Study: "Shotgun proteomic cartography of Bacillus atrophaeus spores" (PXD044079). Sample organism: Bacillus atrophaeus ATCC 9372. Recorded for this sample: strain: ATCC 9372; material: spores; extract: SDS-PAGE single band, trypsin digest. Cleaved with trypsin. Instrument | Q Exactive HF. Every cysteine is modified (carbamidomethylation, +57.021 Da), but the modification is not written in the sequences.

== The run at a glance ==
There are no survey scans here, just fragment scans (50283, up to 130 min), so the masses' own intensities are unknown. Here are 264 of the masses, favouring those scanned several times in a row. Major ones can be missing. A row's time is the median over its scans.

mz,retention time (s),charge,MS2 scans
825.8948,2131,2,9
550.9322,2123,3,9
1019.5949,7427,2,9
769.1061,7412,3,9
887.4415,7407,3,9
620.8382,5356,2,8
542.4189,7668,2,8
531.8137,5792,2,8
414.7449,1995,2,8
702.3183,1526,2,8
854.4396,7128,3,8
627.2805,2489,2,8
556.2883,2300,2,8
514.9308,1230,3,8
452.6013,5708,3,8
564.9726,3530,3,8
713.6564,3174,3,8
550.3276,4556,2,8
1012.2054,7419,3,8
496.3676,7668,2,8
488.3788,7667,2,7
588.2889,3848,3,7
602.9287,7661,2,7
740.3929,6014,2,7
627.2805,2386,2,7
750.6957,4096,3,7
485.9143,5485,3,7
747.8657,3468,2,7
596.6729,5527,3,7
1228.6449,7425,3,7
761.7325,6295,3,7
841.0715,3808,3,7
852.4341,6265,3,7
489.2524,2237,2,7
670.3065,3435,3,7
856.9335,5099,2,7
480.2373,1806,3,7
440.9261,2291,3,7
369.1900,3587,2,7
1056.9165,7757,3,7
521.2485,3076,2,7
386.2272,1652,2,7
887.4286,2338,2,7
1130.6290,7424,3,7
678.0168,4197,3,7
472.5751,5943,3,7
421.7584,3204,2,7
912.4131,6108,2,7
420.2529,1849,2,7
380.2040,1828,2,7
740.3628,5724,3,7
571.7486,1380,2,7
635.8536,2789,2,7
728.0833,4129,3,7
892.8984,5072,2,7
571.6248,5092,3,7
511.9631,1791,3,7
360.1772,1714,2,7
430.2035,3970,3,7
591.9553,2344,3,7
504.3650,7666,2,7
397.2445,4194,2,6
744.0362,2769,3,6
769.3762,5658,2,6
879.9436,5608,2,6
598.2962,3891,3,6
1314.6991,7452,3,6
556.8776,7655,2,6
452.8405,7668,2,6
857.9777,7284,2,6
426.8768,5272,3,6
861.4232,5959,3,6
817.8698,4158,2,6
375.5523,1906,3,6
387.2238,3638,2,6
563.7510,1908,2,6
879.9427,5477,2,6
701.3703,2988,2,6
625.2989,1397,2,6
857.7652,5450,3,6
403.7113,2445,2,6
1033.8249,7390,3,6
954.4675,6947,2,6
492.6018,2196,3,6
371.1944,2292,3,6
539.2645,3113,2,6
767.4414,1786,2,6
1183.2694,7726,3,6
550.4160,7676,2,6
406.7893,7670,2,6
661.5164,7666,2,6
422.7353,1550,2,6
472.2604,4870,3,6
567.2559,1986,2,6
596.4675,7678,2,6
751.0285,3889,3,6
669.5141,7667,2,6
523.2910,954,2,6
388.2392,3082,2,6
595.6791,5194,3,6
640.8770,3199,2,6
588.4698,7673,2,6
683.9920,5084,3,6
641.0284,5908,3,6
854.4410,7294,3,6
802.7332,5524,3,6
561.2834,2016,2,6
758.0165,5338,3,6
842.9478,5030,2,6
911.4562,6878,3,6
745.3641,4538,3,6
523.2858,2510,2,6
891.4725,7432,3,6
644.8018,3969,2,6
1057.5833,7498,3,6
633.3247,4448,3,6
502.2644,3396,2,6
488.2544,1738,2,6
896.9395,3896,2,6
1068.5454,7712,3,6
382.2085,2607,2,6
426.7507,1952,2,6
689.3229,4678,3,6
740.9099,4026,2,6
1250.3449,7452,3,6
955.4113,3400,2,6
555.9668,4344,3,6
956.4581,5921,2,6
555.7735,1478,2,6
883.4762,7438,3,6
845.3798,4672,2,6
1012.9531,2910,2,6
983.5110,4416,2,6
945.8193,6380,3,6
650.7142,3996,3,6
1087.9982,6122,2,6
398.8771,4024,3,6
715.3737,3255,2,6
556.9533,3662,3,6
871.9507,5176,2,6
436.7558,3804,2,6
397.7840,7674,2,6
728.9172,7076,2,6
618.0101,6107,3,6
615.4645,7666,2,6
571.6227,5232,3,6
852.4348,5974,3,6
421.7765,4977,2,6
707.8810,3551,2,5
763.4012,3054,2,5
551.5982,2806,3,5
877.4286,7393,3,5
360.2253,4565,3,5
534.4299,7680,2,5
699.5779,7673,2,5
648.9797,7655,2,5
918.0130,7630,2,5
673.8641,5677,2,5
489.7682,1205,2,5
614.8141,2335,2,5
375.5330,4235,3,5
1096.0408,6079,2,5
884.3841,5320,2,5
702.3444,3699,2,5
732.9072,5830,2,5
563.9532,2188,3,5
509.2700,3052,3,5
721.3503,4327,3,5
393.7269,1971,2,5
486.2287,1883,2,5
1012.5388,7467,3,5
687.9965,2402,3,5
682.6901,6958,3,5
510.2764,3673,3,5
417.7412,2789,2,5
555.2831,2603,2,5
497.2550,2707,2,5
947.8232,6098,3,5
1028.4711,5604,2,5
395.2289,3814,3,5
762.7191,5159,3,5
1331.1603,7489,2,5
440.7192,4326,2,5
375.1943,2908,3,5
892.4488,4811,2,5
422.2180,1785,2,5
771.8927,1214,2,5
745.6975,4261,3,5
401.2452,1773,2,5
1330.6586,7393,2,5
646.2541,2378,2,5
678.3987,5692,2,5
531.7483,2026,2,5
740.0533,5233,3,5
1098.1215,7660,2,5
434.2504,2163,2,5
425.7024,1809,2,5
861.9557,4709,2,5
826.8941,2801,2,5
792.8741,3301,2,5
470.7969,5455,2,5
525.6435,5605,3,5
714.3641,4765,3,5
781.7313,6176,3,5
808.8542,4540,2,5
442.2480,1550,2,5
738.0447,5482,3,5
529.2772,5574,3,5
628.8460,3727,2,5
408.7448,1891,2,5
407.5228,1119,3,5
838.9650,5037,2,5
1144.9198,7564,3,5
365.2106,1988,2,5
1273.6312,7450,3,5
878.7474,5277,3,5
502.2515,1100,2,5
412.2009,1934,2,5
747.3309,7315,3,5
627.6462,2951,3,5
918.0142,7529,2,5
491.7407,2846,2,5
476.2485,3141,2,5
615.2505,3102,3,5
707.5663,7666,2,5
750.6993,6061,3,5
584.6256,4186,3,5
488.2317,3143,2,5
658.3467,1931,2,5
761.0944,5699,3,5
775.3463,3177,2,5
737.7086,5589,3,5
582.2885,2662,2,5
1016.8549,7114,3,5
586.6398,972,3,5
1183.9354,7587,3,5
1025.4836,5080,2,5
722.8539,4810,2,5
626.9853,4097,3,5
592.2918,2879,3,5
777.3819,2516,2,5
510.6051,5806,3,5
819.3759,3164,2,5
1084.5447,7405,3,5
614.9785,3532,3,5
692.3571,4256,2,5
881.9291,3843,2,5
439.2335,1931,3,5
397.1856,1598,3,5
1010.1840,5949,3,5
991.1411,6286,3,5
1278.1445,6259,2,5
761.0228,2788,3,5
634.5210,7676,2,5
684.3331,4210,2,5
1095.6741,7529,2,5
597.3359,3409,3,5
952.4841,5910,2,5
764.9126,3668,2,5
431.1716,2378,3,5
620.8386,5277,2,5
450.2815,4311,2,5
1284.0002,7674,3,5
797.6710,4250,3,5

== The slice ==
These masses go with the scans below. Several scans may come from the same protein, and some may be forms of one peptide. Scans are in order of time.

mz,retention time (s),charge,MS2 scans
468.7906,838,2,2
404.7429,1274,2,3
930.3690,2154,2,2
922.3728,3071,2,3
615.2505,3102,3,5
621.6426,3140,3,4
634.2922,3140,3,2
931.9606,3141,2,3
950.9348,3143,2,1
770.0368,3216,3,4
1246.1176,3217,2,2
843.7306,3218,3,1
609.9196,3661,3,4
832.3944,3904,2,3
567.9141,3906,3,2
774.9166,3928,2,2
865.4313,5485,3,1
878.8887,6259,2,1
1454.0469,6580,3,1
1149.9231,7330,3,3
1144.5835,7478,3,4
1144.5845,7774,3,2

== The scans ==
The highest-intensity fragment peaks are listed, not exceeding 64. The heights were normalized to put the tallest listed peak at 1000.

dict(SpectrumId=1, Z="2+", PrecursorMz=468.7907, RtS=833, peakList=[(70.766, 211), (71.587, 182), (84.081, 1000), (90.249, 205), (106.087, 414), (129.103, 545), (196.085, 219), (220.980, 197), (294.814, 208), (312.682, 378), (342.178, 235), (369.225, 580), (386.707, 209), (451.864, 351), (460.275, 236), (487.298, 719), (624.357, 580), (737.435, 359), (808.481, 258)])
Proposed peptides:
1. KALHIQAR	almost certain, 99%
Protein: FMN dependent NADH:quinone oxidoreductase (azoR, A0ABM5M1B0)
Ions assigned:
y4: 487.30
y5 +H: 624.36
y5^2+: 312.68
y6 +L: 737.44
y6^2+: 369.23
y7 +A: 808.48
precursor-NH3^2+: 460.28
immonium K-NH3: 84.08

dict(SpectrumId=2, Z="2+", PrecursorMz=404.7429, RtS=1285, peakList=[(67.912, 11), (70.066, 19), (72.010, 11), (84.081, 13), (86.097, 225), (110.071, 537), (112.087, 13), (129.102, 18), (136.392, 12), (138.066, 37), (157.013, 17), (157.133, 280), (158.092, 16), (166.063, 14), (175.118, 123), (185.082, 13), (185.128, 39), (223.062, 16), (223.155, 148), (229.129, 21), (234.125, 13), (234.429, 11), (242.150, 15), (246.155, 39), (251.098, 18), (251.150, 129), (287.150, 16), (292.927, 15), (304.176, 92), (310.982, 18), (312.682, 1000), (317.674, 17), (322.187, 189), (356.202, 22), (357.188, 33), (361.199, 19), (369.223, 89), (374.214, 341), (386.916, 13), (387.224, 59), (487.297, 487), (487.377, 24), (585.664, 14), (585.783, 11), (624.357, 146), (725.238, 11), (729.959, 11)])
Relative to scan 1, this peptide measures about 128.10 Da lighter. Shared peaks include scan 1's y4, y5, y5^2+ and y6^2+.
Proposed peptides:
1. ALHIQAR	almost certain, 99%
Protein: FMN dependent NADH:quinone oxidoreductase (azoR, A0ABM5M1B0)
Ions assigned:
y1 +R: 175.12
y2 +A: 246.16
y3 +Q: 374.21
y4 +I: 487.30
y5 +H: 624.36
y5^2+: 312.68
y6^2+ +L: 369.22
b2 +AL: 185.13
b3 +H: 322.19
y1-NH3: 158.09
y2-NH3: 229.13
y3-H2O: 356.20
y3-NH3: 357.19
b3-H2O: 304.18
a2: 157.13
LH-CO internal: 223.16
IQ internal: 242.15
LH internal: 251.15
immonium L/I: 86.10
immonium H: 110.07
immonium R-NH3: 112.09

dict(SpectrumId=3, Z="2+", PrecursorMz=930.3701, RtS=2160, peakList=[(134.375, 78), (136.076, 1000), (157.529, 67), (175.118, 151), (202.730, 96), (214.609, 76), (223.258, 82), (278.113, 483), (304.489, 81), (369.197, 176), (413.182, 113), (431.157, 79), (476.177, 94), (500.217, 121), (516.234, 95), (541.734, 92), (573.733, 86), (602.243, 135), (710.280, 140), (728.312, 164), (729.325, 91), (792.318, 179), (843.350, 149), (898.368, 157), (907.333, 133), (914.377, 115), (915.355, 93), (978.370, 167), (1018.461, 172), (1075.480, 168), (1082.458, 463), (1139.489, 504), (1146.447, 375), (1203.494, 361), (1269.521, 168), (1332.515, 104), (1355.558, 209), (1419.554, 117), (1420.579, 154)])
Proposed peptides:
1. GGYYSEGPAADM[+15.9949]EM[+15.9949]GHR	almost certain, 99%
Protein: FMN dependent NADH:quinone oxidoreductase (azoR, A0ABM5M1B0)
Ions assigned:
y1 +R: 175.12
y3 +GH: 369.20
y4 +M[+15.9949]: 516.23
y6 +M[+15.9949]E: 792.32
y7 +D: 907.33
y8 +A: 978.37
y10 +PA: 1146.45
y10^2+: 573.73
y11 +G: 1203.49
y11^2+: 602.24
y12 +E: 1332.52
y13 +S: 1419.55
y13^2+: 710.28
b3 +GGY: 278.11
y6-CH4SO: 728.31
y8-CH4SO: 914.38
y10-CH4SO: 1082.46
y10-CH4SO^2+: 541.73
y11-CH4SO: 1139.49
y13-CH4SO: 1355.56
precursor-CH4SO^2+: 898.37
immonium Y: 136.08

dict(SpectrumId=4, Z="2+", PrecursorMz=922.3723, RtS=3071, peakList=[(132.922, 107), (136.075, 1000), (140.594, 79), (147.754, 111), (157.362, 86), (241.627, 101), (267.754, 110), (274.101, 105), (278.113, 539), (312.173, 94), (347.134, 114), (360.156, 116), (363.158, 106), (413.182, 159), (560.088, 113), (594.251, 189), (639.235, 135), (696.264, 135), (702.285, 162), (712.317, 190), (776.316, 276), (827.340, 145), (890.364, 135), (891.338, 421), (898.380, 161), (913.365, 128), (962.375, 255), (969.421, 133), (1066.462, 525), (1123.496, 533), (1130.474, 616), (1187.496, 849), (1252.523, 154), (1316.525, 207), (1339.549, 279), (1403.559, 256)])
Compared with scan 3, this peptide measures about 16.00 Da lighter. Shared peaks include that scan's b3. Shifted by that mass: scan 3's y6 to 776.32, y7 to 891.34, y8 to 962.38, y10 to 1130.47, y11 to 1187.50.
Proposed peptides:
1. GGYYSEGPAADMEM[+15.9949]GHR	about even, 55%
2. GGYYSEGPAADM[+15.9949]EMGHR	about even, 40%
Positional isomers that this scan does not fully resolve.
Protein: FMN dependent NADH:quinone oxidoreductase (azoR, A0ABM5M1B0)
Ions assigned for the first candidate:
y2 +HR: 312.17
y6: 776.32
y7 +D: 891.34
y8 +A: 962.38
y10 +PA: 1130.47
y11 +G: 1187.50
y11^2+: 594.25
y12 +E: 1316.53
y13 +S: 1403.56
y13^2+: 702.29
b3 +GGY: 278.11
y6-CH4SO: 712.32
y7-CH4SO: 827.34
y8-CH4SO: 898.38
y9-CH4SO: 969.42
y10-CH4SO: 1066.46
y11-CH4SO: 1123.50
b6-H2O: 639.24
b7-H2O: 696.26
precursor-CH4SO^2+: 890.36
precursor-H2O^2+: 913.37
SEG internal: 274.10
immonium Y: 136.08

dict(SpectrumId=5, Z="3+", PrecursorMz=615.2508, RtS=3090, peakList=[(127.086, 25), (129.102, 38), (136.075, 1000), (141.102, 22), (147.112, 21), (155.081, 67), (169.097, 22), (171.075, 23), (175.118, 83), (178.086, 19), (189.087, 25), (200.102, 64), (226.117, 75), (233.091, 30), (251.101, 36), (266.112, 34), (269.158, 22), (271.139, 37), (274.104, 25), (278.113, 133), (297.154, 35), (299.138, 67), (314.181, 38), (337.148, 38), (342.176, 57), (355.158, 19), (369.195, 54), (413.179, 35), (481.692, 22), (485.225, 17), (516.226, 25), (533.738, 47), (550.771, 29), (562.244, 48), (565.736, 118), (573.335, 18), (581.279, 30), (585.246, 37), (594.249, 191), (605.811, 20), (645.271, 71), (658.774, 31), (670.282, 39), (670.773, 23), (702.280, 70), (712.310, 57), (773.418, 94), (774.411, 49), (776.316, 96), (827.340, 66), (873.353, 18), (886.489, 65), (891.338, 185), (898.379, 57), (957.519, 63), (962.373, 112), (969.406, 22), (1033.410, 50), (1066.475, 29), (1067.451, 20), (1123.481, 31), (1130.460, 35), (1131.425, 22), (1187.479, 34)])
Relative to scan 3, the neutral mass is about 16.00 Da lighter. Recurring here: scan 3's b3, y1, y3 and y4. Moved by the same mass, divided by the ion's charge: scan 3's y6 to 776.32, y7 to 891.34, y8 to 962.37, y10 to 1130.46, y10^2+ to 565.74.
Proposed peptides:
1. GGYYSEGPAADMEM[+15.9949]GHR	almost certain, 99%
Protein: FMN dependent NADH:quinone oxidoreductase (azoR, A0ABM5M1B0)
Ions assigned:
y1 +R: 175.12
y3 +GH: 369.20
y4 +M[+15.9949]: 516.23
y5 +E: 645.27
y6 +M: 776.32
y7 +D: 891.34
y8 +A: 962.37
y8^2+: 481.69
y9 +A: 1033.41
y10 +P: 1130.46
y10^2+: 565.74
y11 +G: 1187.48
y11^2+: 594.25
y12^2+ +E: 658.77
y13^2+ +S: 702.28
b3 +GGY: 278.11
y6-CH4SO: 712.31
y7-CH4SO: 827.34
y8-CH4SO: 898.38
y9-CH4SO: 969.41
y10-CH4SO^2+: 533.74
y11-CH4SO: 1123.48
y11-CH4SO^2+: 562.24
y11-H2O^2+: 585.25
y13-CH4SO^2+: 670.28
GP-CO internal: 127.09
PA-CO internal: 141.10
GP internal: 155.08
PA internal: 169.10
GPA internal: 226.12
YS-H2O internal: 233.09
YS internal: 251.10
GPAA internal: 297.15
EGPA internal: 355.16
immonium Y: 136.08
Further peaks fit a co-eluting peptide: GAAAAIAENQALK, charge 2, m/z 614.34; its peaks: y1 147.11, b3 200.10, b4 271.14, b5 342.18, y5 573.34, y8 886.49

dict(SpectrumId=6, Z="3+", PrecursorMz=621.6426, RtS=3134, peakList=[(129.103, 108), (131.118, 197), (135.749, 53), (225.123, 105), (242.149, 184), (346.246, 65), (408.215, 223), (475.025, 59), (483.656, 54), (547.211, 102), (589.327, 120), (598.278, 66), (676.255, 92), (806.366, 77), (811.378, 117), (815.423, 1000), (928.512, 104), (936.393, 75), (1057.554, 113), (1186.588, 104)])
Proposed peptides:
1. LQSGSGFEELPENEKAK	highly likely, 90%
Protein: FMN dependent NADH:quinone oxidoreductase (azoR, A0ABM5M1B0)
Ions assigned:
y3 +KAK: 346.25
y5 +NE: 589.33
y7 +PE: 815.42
y7^2+: 408.22
y8 +L: 928.51
y9 +E: 1057.55
y10 +E: 1186.59
y15^2+: 811.38
b2 +LQ: 242.15
b8: 806.37
y1-H2O: 129.10
b2-NH3: 225.12
PENEK internal: 598.28

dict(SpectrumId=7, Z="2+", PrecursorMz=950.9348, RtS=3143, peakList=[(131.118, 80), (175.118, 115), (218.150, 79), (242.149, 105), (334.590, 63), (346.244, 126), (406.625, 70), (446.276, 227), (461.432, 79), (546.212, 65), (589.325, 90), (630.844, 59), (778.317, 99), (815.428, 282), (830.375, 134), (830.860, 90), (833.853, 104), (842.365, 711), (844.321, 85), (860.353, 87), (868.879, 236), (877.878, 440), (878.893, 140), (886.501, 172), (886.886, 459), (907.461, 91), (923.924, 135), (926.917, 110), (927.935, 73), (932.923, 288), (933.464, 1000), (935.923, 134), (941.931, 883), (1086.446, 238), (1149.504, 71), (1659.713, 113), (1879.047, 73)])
Proposed peptides:
1. LQSGSGFEELPENEKAK, carrying a calcium ion in place of two protons (+37.947 Da) at an undetermined site	about even, 40%
Protein: FMN dependent NADH:quinone oxidoreductase (azoR, A0ABM5M1B0), if the peptide is right
Ions assigned:
y2 +AK: 218.15
y3 +K: 346.24
y5 +NE: 589.33
y7 +PE: 815.43
y15: 1659.71
y15^2+: 830.38
b2 +LQ: 242.15
b8: 844.32
b10 +EL: 1086.45
b15^2+: 842.37
b16^2+ +A: 877.88
b15-NH3^2+: 833.85
b16-H2O^2+: 868.88
precursor-H2O^2+: 941.93

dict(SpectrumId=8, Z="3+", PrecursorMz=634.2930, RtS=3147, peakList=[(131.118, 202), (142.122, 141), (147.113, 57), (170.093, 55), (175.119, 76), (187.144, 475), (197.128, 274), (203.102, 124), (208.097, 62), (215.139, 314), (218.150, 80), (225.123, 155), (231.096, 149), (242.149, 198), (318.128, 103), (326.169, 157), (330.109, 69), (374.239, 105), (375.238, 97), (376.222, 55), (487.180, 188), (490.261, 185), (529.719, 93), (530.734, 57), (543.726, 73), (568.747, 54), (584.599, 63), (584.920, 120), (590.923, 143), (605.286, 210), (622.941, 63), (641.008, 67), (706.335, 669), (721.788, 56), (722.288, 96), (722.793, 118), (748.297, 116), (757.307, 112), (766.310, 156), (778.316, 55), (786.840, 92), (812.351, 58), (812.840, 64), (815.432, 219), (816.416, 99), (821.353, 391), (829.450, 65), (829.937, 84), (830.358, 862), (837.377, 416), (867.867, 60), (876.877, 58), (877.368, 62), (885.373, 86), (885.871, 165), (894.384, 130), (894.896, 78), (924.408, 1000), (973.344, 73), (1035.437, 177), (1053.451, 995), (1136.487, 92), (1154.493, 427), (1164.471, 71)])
Proposed peptides:
1. LQSGSGFEELPENEKAK with a calcium ion in place of two protons (+37.947 Da) (unlocalised)	about even, 40%
Protein: FMN dependent NADH:quinone oxidoreductase (azoR, A0ABM5M1B0), if the peptide is right
Ions assigned:
y1 +K: 147.11
y2 +A: 218.15
y7: 815.43
y14^2+: 786.84
y15^2+ +S: 830.36
y16^2+ +Q: 894.38
b2 +LQ: 242.15
b9: 973.34
y15-H2O^2+: 821.35
y16-H2O^2+: 885.37
y16-NH3^2+: 885.87
b2-NH3: 225.12

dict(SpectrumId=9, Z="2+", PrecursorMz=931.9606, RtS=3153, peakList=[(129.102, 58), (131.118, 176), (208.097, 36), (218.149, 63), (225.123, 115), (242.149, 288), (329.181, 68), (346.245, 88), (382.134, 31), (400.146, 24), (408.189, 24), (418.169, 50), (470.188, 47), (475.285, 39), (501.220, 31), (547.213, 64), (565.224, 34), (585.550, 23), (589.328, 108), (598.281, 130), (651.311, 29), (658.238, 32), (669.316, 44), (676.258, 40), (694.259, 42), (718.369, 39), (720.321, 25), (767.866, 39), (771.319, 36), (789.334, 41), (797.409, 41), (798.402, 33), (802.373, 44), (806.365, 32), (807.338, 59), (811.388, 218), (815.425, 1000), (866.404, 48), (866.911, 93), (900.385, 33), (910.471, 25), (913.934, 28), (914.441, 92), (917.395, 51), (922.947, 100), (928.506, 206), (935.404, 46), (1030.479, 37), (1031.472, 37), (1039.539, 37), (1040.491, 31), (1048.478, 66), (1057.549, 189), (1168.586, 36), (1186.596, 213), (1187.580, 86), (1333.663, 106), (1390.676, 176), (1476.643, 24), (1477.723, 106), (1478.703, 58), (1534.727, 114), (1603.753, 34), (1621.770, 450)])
The same neutral mass as scan 6, in a different charge state and at about the same time. Recurring here: that scan's b8, y3, y5, y7, y8, y9, y10 and y15^2+.
Proposed peptides:
1. LQSGSGFEELPENEKAK	almost certain, 99%
Protein: FMN dependent NADH:quinone oxidoreductase (azoR, A0ABM5M1B0)
Ions assigned:
y2 +AK: 218.15
y3 +K: 346.25
y4 +E: 475.29
y5 +N: 589.33
y6 +E: 718.37
y7 +P: 815.43
y8 +L: 928.51
y9 +E: 1057.55
y10 +E: 1186.60
y11 +F: 1333.66
y12 +G: 1390.68
y13 +S: 1477.72
y14 +G: 1534.73
y14^2+: 767.87
y15 +S: 1621.77
y15^2+: 811.39
b2 +LQ: 242.15
b3 +S: 329.18
b8: 806.37
b9 +E: 935.40
b10 +L: 1048.48
y1-H2O: 129.10
y7-H2O: 797.41
y7-NH3: 798.40
y9-H2O: 1039.54
y10-H2O: 1168.59
y15-H2O: 1603.75
y15-H2O^2+: 802.37
y16-H2O^2+: 866.40
y16-NH3^2+: 866.91
b2-NH3: 225.12
b8-NH3: 789.33
b9-H2O: 917.40
b10-H2O: 1030.48
b10-NH3: 1031.47
precursor-H2O^2+: 922.95
PENE internal: 470.19
PENEK internal: 598.28
PENEKA internal: 669.32

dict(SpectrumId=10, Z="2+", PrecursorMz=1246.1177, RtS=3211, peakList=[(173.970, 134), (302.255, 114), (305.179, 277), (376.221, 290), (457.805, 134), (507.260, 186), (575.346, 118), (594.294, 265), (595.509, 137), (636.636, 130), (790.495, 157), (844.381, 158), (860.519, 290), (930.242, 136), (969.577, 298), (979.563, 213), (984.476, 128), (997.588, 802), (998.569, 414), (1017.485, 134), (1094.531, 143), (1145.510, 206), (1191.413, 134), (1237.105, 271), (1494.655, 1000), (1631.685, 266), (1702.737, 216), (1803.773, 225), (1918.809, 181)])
Proposed peptides:
1. AKVLYITAHPHDEATSYSMATGK	almost certain, 99%
Protein: FMN dependent NADH:quinone oxidoreductase (azoR, A0ABM5M1B0)
Ions assigned:
y3 +TGK: 305.18
y4 +A: 376.22
y5 +M: 507.26
y6 +S: 594.29
y8 +SY: 844.38
y11 +EAT: 1145.51
y14 +PHD: 1494.66
y15 +H: 1631.69
y16 +A: 1702.74
y17 +T: 1803.77
b5: 575.35
b8 +ITA: 860.52
b9 +H: 997.59
b9-H2O: 979.56
b18-NH3^2+: 984.48
a9: 969.58
precursor-H2O^2+: 1237.11

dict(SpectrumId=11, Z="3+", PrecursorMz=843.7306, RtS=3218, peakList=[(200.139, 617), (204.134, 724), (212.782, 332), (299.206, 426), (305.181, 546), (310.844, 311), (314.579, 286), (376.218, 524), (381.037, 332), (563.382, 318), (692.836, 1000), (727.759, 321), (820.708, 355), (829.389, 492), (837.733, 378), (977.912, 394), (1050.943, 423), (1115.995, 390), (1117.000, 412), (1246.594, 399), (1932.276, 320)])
Proposed peptides:
1. AKVLYITAHPHDEATSYSMATGK with a calcium ion in place of two protons (+37.947 Da); the site is not settled	about even, 40%
Protein: FMN dependent NADH:quinone oxidoreductase (azoR, A0ABM5M1B0), if the peptide is right
Ions assigned:
y2 +GK: 204.13
y3 +T: 305.18
y4 +A: 376.22
y18^2+: 977.91
y20^2+ +LY: 1116.00
b2 +AK: 200.14
b3 +V: 299.21
b12^2+: 692.84
y19-NH3^2+: 1050.94
precursor-H2O^3+: 837.73

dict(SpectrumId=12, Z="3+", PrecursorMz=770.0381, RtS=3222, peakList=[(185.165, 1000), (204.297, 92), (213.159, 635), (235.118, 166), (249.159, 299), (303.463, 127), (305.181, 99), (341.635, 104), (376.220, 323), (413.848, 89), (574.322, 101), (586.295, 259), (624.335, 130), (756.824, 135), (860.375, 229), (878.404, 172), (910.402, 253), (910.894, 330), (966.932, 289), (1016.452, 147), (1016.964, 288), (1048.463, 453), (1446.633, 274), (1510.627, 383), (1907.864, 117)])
Proposed peptides:
1. VLYITAHPHDEATSYSM[+15.9949]ATGK	highly likely, 90%
Protein: FMN dependent NADH:quinone oxidoreductase (azoR, A0ABM5M1B0)
Ions assigned:
y3 +TGK: 305.18
y8: 860.38
y14: 1510.63
y17^2+ +TAH: 910.40
y19^2+ +YI: 1048.46
b2 +VL: 213.16
b3 +Y: 376.22
b17^2+: 966.93
y14-CH4SO: 1446.63
a2: 185.17
HP internal: 235.12

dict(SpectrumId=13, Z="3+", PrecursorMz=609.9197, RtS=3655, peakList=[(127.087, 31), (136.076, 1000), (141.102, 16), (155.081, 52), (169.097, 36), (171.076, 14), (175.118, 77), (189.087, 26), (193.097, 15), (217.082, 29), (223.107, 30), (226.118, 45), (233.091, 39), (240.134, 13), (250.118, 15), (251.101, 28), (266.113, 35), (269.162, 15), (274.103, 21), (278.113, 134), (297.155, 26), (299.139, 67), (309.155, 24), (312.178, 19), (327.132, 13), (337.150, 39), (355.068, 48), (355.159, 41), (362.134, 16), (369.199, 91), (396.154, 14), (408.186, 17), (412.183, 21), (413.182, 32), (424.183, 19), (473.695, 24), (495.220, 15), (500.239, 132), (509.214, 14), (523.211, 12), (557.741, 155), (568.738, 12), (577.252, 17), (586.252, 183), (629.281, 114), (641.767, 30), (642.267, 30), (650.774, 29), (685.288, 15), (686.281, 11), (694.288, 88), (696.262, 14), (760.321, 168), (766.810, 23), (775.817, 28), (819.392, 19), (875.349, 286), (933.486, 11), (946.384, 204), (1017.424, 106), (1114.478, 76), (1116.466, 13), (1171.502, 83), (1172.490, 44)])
Relative to scan 5, the neutral mass is about 15.99 Da lighter. Recurring here: that scan's b3, y1 and y3. Shifted by that mass: that scan's y4 to 500.24, y5 to 629.28, y6 to 760.32, y7 to 875.35, y8 to 946.38.
Proposed peptides:
1. GGYYSEGPAADMEMGHR	almost certain, 99%
Protein: FMN dependent NADH:quinone oxidoreductase (azoR, A0ABM5M1B0)
Ions assigned:
y1 +R: 175.12
y2 +H: 312.18
y3 +G: 369.20
y4 +M: 500.24
y5 +E: 629.28
y6 +M: 760.32
y7 +D: 875.35
y8 +A: 946.38
y8^2+: 473.70
y9 +A: 1017.42
y9^2+: 509.21
y10 +P: 1114.48
y10^2+: 557.74
y11 +G: 1171.50
y11^2+: 586.25
y12^2+ +E: 650.77
y13^2+ +S: 694.29
y14^2+ +Y: 775.82
b3 +GGY: 278.11
y11-H2O^2+: 577.25
y12-H2O^2+: 641.77
y13-H2O^2+: 685.29
y14-H2O^2+: 766.81
b7-H2O: 696.26
a3: 250.12
GP-CO internal: 127.09
PA-CO internal: 141.10
GP internal: 155.08
PA internal: 169.10
SE-CO internal: 189.09
SE internal: 217.08
YS-CO internal: 223.11
GPA internal: 226.12
YS-H2O internal: 233.09
PAA internal: 240.13
YS internal: 251.10
SEG internal: 274.10
GPAA internal: 297.16
YY-CO internal: 299.14
YY internal: 327.13
EGPA internal: 355.16
immonium Y: 136.08
y12-H2O^2+ M+1: 642.27

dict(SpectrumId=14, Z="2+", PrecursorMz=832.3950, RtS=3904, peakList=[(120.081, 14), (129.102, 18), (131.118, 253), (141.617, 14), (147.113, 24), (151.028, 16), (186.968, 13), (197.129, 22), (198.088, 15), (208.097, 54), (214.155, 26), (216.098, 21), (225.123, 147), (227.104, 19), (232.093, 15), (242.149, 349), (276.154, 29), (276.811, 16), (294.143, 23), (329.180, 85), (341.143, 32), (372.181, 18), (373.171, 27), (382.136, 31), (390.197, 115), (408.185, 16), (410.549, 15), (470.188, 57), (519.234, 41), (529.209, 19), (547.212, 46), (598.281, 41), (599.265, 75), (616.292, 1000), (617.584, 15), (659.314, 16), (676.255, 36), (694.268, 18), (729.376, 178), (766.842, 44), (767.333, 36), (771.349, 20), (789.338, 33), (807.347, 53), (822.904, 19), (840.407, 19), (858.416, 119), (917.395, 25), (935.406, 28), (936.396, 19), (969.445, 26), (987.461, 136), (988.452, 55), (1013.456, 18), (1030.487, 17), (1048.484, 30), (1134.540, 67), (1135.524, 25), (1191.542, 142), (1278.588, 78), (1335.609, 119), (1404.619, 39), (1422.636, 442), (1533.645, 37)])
Relative to scan 6, the neutral mass is about 199.13 Da lighter. Shared peaks include scan 6's b2. Shifted by that mass: scan 6's y3 to 147.11 (y1 here), y5 to 390.20 (y3 here), y7 to 616.29 (y5 here), y8 to 729.38 (y6 here), y9 to 858.42 (y7 here).
Proposed peptides:
1. LQSGSGFEELPENEK	almost certain, 99%
Protein: FMN dependent NADH:quinone oxidoreductase (azoR, A0ABM5M1B0)
Ions assigned:
y1 +K: 147.11
y2 +E: 276.15
y3 +N: 390.20
y4 +E: 519.23
y5 +P: 616.29
y6 +L: 729.38
y7 +E: 858.42
y8 +E: 987.46
y9 +F: 1134.54
y10 +G: 1191.54
y11 +S: 1278.59
y12 +G: 1335.61
y13 +S: 1422.64
b2 +LQ: 242.15
b3 +S: 329.18
b9: 935.41
b10 +L: 1048.48
y1-H2O: 129.10
y3-H2O: 372.18
y3-NH3: 373.17
y5-H2O: 598.28
y5-NH3: 599.27
y7-H2O: 840.41
y8-H2O: 969.45
y13-H2O: 1404.62
y14-NH3: 1533.65
y14-H2O^2+: 766.84
y14-NH3^2+: 767.33
b2-NH3: 225.12
b7-H2O: 659.31
b8-NH3: 789.34
b9-H2O: 917.40
b10-H2O: 1030.49
a2: 214.16
QS-H2O internal: 198.09
QS internal: 216.10
PE internal: 227.10
SGS internal: 232.09
PEN internal: 341.14
PENE internal: 470.19
immonium F: 120.08

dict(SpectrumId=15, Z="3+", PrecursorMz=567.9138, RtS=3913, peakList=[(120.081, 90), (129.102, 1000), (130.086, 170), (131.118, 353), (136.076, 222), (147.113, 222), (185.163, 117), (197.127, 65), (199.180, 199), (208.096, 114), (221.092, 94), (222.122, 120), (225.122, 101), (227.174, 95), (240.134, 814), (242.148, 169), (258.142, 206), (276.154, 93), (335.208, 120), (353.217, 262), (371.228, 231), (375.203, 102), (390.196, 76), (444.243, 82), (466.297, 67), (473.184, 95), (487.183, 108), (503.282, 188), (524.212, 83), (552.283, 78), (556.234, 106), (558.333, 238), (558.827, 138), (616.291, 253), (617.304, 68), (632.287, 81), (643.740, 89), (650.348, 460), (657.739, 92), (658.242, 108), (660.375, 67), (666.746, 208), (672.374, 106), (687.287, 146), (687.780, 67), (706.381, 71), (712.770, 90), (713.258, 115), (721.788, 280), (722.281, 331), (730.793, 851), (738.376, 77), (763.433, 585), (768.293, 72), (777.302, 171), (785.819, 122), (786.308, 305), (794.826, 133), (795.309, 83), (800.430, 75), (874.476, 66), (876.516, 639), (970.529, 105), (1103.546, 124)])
Compared with scan 14, this peptide measures about 37.94 Da heavier. Recurring here: that scan's b2, y1, y2, y3 and y5.
Proposed peptides:
1. LQSGSGFEELPENEK + a calcium ion in place of two protons (+37.947 Da) (site open)	highly likely, 90%
Protein: FMN dependent NADH:quinone oxidoreductase (azoR, A0ABM5M1B0)
Ions assigned:
y1 +K: 147.11
y2 +E: 276.15
y3 +N: 390.20
y5 +PE: 616.29
y12^2+: 687.29
y13^2+ +S: 730.79
y14^2+ +Q: 794.83
b2 +LQ: 242.15
y1-H2O: 129.10
y1-NH3: 130.09
y2-H2O: 258.14
y13-H2O^2+: 721.79
y13-NH3^2+: 722.28
y14-H2O^2+: 785.82
y14-NH3^2+: 786.31
b2-NH3: 225.12
immonium F: 120.08

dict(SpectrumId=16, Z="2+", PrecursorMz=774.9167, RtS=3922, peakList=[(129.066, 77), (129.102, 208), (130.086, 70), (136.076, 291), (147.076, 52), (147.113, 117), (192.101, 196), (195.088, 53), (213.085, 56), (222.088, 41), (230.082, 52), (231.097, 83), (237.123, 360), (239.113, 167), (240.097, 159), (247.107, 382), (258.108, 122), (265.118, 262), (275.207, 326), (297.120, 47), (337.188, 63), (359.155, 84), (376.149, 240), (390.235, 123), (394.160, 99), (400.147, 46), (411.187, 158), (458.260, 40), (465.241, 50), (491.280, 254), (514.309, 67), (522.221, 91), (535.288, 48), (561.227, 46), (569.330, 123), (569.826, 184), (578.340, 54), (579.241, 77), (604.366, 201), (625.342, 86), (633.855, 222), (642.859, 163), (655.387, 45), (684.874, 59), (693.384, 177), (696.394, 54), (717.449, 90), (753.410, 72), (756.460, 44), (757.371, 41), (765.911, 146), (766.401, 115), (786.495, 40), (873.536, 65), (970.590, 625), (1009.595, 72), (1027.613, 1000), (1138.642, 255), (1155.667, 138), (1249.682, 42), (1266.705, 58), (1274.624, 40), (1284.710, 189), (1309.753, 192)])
Proposed peptides:
1. YTEQGPVGLLTDKK	almost certain, 99%
Protein: FMN dependent NADH:quinone oxidoreductase (azoR, A0ABM5M1B0)
Ions assigned:
y1 +K: 147.11
y2 +K: 275.21
y3 +D: 390.24
y4 +T: 491.28
y5 +L: 604.37
y6 +L: 717.45
y8 +VG: 873.54
y9 +P: 970.59
y10 +G: 1027.61
y10^2+: 514.31
y11 +Q: 1155.67
y11^2+: 578.34
y12 +E: 1284.71
y12^2+: 642.86
y13^2+ +T: 693.38
b2 +YT: 265.12
b3 +E: 394.16
b4 +Q: 522.22
b5 +G: 579.24
b12: 1274.62
y1-H2O: 129.10
y1-NH3: 130.09
y7-H2O: 756.46
y10-H2O: 1009.60
y11-NH3: 1138.64
y11-H2O^2+: 569.33
y11-NH3^2+: 569.83
y12-H2O: 1266.71
y12-H2O^2+: 633.86
y13-NH3^2+: 684.87
b2-H2O: 247.11
b3-H2O: 376.15
b5-H2O: 561.23
a2: 237.12
precursor-H2O^2+: 765.91
precursor-NH3^2+: 766.40
TE-H2O internal: 213.09
TE internal: 231.10
EQ-H2O internal: 240.10
EQ internal: 258.11
TEQ internal: 359.16
LTDK internal: 458.26
immonium Y: 136.08

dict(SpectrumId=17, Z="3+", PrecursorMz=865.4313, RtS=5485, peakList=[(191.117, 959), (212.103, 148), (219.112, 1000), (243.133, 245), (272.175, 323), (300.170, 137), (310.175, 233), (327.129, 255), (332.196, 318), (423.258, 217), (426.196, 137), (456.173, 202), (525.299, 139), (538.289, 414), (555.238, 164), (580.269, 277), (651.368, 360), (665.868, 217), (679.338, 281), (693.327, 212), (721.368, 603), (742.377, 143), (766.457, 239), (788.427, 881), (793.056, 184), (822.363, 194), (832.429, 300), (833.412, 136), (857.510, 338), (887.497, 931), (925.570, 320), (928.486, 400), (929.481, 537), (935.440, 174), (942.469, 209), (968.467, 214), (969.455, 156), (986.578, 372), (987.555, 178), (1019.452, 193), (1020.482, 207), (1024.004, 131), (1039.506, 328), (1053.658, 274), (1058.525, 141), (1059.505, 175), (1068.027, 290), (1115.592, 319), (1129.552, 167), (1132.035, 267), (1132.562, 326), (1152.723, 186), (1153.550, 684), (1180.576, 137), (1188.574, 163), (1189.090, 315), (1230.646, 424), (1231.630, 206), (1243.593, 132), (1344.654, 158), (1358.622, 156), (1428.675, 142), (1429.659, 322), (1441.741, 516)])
Proposed peptides:
1. AFIESYKEANPNDEVVHIDLYK	almost certain, 99%
Protein: FMN dependent NADH:quinone oxidoreductase (azoR, A0ABM5M1B0)
Ions assigned:
y2 +YK: 310.18
y3 +L: 423.26
y4 +D: 538.29
y5 +I: 651.37
y6 +H: 788.43
y7 +V: 887.50
y8 +V: 986.58
y9 +E: 1115.59
y10 +D: 1230.65
y12 +PN: 1441.74
y12^2+: 721.37
y16^2+: 942.47
y17^2+ +Y: 1024.00
y19^2+ +ES: 1132.04
y20^2+ +I: 1188.57
b2 +AF: 219.11
b3 +I: 332.20
b8: 968.47
b9 +A: 1039.51
b10 +N: 1153.55
y18-H2O^2+: 1058.53
b6-H2O: 693.33
b18-NH3^2+: 1020.48
a2: 191.12
NP internal: 212.10
IE internal: 243.13
PND internal: 327.13
PNDE internal: 456.17
PNDEV internal: 555.24

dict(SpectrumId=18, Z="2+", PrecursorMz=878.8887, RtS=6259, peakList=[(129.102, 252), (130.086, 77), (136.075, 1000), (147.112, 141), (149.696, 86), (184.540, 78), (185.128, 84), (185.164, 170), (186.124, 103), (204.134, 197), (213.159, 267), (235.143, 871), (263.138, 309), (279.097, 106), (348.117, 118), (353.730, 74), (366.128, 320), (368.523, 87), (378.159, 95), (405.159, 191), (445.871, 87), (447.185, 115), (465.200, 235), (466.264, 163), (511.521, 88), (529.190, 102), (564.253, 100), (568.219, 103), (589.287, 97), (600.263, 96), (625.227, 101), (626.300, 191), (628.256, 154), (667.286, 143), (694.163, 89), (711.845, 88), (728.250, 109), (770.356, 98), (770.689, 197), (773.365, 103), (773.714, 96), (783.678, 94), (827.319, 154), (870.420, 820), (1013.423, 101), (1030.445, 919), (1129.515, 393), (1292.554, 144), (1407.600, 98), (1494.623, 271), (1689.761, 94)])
Proposed peptides:
1. VYSDYVCPFCYVGK	almost certain, 99%
Protein: Sulfur oxido-reductase (BATR1942_17060, A0ABM5M2A3)
Ions assigned:
y1 +K: 147.11
y2 +G: 204.13
y4 +YV: 466.26
y5 +C: 626.30
y6 +F: 773.37
y7 +P: 870.42
y8 +C: 1030.45
y9 +V: 1129.52
y11 +DY: 1407.60
y12 +S: 1494.62
b2 +VY: 263.14
b4 +SD: 465.20
b5 +Y: 628.26
y1-H2O: 129.10
y1-NH3: 130.09
y2-H2O: 186.12
y8-NH3: 1013.42
b4-H2O: 447.19
a2: 235.14
a5: 600.26
DY internal: 279.10
YSD-H2O internal: 348.12
YSD internal: 366.13
CPF internal: 405.16
YSDY internal: 529.19
PFCY internal: 568.22
PFCYV internal: 667.29
immonium Y: 136.08

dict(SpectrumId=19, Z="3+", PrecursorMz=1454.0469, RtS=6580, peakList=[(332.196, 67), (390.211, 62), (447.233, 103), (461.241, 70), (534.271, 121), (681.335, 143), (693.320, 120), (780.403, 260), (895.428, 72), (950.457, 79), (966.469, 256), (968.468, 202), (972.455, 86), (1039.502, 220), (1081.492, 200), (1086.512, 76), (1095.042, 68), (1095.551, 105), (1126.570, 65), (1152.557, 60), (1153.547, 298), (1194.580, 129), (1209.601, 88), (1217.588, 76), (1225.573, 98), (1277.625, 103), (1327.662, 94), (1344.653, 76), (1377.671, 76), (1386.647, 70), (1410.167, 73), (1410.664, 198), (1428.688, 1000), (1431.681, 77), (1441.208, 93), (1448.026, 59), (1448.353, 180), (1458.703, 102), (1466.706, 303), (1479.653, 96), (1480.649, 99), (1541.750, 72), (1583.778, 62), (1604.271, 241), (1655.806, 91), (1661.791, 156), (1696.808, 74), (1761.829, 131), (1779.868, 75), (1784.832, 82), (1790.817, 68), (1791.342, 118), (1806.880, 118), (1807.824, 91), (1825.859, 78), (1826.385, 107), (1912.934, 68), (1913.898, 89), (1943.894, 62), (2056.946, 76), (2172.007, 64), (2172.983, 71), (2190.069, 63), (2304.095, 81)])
Compared with scan 17, the neutral mass is about 1765.85 Da heavier. Recurring here: that scan's b3, b8, b9 and b10. Shifted by that mass, divided by the ion's charge: scan 17's y4 to 2304.10 (y20 here), y12^2+ to 1604.27 (y28^2+ here).
Proposed peptides:
1. AFIESYKEANPNDEVVHIDLYKENIPHIDADVFSGWGK	almost certain, 99%
Protein: FMN dependent NADH:quinone oxidoreductase (azoR, A0ABM5M1B0)
Ions assigned:
y3 +WGK: 390.21
y4 +G: 447.23
y5 +S: 534.27
y6 +F: 681.34
y7 +V: 780.40
y8 +D: 895.43
y9 +A: 966.47
y10 +D: 1081.49
y11 +I: 1194.58
y13 +PH: 1428.69
y14 +I: 1541.75
y15 +N: 1655.81
y16 +E: 1784.83
y17 +K: 1912.93
y19^2+ +LY: 1095.04
y20 +D: 2304.10
y20^2+: 1152.56
y22^2+ +HI: 1277.63
y25^2+ +EVV: 1441.21
y28^2+ +PND: 1604.27
y30^2+ +AN: 1696.81
b3 +AFI: 332.20
b4 +E: 461.24
b8: 968.47
b9 +A: 1039.50
b10 +N: 1153.55
b13 +PND: 1479.65
b16 +EVV: 1806.88
b17 +H: 1943.89
b17^2+: 972.46
b18 +I: 2056.95
b19 +D: 2172.01
b19^2+: 1086.51
b24^2+: 1410.17
b25^2+ +I: 1466.71
b27^2+ +PH: 1583.78
b33^2+: 1913.90
y13-H2O: 1410.66
b6-H2O: 693.32
b8-H2O: 950.46
b23-NH3^2+: 1344.65
precursor-H2O^3+: 1448.03
precursor-NH3^3+: 1448.35
y19^2+ M+1: 1095.55
b13 M+1: 1480.65

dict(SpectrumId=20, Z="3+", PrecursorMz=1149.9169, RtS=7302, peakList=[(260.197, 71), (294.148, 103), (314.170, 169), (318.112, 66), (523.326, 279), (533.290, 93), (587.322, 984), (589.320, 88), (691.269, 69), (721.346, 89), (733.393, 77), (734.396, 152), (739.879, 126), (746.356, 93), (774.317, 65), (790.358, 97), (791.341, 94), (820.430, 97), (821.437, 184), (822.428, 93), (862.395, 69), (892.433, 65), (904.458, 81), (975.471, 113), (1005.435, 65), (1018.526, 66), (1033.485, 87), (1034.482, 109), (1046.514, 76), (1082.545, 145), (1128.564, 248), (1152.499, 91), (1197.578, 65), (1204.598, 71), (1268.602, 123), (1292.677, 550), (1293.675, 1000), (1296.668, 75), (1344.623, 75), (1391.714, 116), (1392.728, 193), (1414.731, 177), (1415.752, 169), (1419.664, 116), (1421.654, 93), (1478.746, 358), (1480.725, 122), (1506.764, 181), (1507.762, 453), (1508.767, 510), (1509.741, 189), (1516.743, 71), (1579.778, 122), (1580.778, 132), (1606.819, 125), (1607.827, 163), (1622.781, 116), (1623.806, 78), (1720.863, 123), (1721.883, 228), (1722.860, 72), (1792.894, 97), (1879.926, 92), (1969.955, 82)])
Proposed peptides:
1. LAELSDQFAAADKYVFVTPLWNFSFPPVM[+15.9949]K	highly likely, 90%
Protein: FMN dependent NADH:quinone oxidoreductase (azoR, A0ABM5M1B0)
Ions assigned:
y2 +M[+15.9949]K: 294.15
y5 +PPV: 587.32
y6 +F: 734.40
y7 +S: 821.44
y9 +NF: 1082.55
y10 +W: 1268.60
y12 +PL: 1478.75
y12^2+: 739.88
y13 +T: 1579.78
b3 +LAE: 314.17
b8: 904.46
b9 +A: 975.47
b10 +A: 1046.51
b15: 1622.78
b18 +FVT: 1969.96
y5-CH4SO: 523.33
y28-NH3^2+: 1623.81
y13 M+1: 1580.78

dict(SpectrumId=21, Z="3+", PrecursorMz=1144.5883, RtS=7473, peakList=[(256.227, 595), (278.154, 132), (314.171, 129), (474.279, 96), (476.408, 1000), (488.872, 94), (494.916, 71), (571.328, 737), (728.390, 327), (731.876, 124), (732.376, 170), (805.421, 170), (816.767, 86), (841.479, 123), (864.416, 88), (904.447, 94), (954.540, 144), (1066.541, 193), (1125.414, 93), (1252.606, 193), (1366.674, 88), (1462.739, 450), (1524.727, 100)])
Compared with scan 20, the neutral mass is about 15.99 Da lighter. Recurring here: scan 20's b3 and b8. Shifted by that mass: that scan's y2 to 278.15, y5 to 571.33, y9 to 1066.54, y10 to 1252.61, y12 to 1462.74.
Proposed peptides:
1. LAELSDQFAAADKYVFVTPLWNFSFPPVMK	highly likely, 90%
Protein: FMN dependent NADH:quinone oxidoreductase (azoR, A0ABM5M1B0)
Ions assigned:
y2 +MK: 278.15
y4 +PV: 474.28
y5 +P: 571.33
y7 +SF: 805.42
y9 +NF: 1066.54
y10 +W: 1252.61
y12 +PL: 1462.74
y12^2+: 731.88
b3 +LAE: 314.17
b8: 904.45
y12^2+ M+1: 732.38

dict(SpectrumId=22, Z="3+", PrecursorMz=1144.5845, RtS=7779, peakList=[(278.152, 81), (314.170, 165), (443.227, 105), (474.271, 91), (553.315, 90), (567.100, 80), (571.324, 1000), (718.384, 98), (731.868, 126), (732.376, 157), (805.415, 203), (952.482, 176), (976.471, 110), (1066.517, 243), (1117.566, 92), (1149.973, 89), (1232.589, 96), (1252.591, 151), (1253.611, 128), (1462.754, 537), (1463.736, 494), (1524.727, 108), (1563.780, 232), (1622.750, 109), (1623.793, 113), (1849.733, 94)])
The same precursor as scan 21, but 5 min later. Shared peaks include scan 21's y2, y4, y5, y7, y9, y10, y12 and y12^2+.
Proposed peptides:
1. LAELSDQFAAADKYVFVTPLWNFSFPPVMK	highly likely, 90%
Protein: FMN dependent NADH:quinone oxidoreductase (azoR, A0ABM5M1B0)
Ions assigned:
y2 +MK: 278.15
y4 +PV: 474.27
y5 +P: 571.32
y6 +F: 718.38
y7 +S: 805.42
y8 +F: 952.48
y9 +N: 1066.52
y10 +W: 1252.59
y12 +PL: 1462.75
y12^2+: 731.87
y13 +T: 1563.78
b3 +LAE: 314.17
b11: 1117.57
b12 +D: 1232.59
b18-H2O^2+: 976.47
y12^2+ M+1: 732.38

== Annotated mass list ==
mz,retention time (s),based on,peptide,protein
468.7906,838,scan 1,KALHIQAR,azoR
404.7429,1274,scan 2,ALHIQAR,azoR
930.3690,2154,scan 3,GGYYSEGPAADM[+15.9949]EM[+15.9949]GHR,azoR
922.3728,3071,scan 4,GGYYSEGPAADMEM[+15.9949]GHR (site uncertain),azoR
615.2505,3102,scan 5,GGYYSEGPAADMEM[+15.9949]GHR,azoR
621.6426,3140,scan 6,LQSGSGFEELPENEKAK,azoR
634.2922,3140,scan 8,LQSGSGFEELPENEKAK with a calcium ion in place of two protons (+37.947 Da); the site is not settled (only a guess),"azoR, if the peptide is right"
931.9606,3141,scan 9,LQSGSGFEELPENEKAK,azoR
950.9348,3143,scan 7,LQSGSGFEELPENEKAK with a calcium ion in place of two protons (+37.947 Da) (unlocalised) (only a guess),"azoR, if the peptide is right"
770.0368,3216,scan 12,VLYITAHPHDEATSYSM[+15.9949]ATGK,azoR
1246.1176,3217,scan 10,AKVLYITAHPHDEATSYSMATGK,azoR
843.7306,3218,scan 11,"AKVLYITAHPHDEATSYSMATGK and a calcium ion in place of two protons (+37.947 Da), position not fixed by the fragments (only a guess)","azoR, if the peptide is right"
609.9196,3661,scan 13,GGYYSEGPAADMEMGHR,azoR
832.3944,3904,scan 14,LQSGSGFEELPENEK,azoR
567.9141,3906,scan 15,LQSGSGFEELPENEK with a calcium ion in place of two protons (+37.947 Da); the site is not settled,azoR
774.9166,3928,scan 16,YTEQGPVGLLTDKK,azoR
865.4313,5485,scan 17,AFIESYKEANPNDEVVHIDLYK,azoR
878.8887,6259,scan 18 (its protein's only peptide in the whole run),VYSDYVCPFCYVGK,Sulfur oxido-reductase (A0ABM5M2A3) (rests on one peptide)
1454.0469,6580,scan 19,AFIESYKEANPNDEVVHIDLYKENIPHIDADVFSGWGK,azoR
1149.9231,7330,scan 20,LAELSDQFAAADKYVFVTPLWNFSFPPVM[+15.9949]K,azoR
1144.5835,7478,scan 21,LAELSDQFAAADKYVFVTPLWNFSFPPVMK,azoR
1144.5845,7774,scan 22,LAELSDQFAAADKYVFVTPLWNFSFPPVMK,azoR

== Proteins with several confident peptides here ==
- Scans 1, 2, 3, 4, 5, 6, 9, 10, 12, 13, 14, 15, 16, 17, 19, 20, 21 and 22: 11 peptides of FMN dependent NADH:quinone oxidoreductase (azoR, A0ABM5M1B0). These scans cover residues 2-79, 83-112 and 127-164 of its 211 residues. Scans 7, 8 and 11 may belong here too.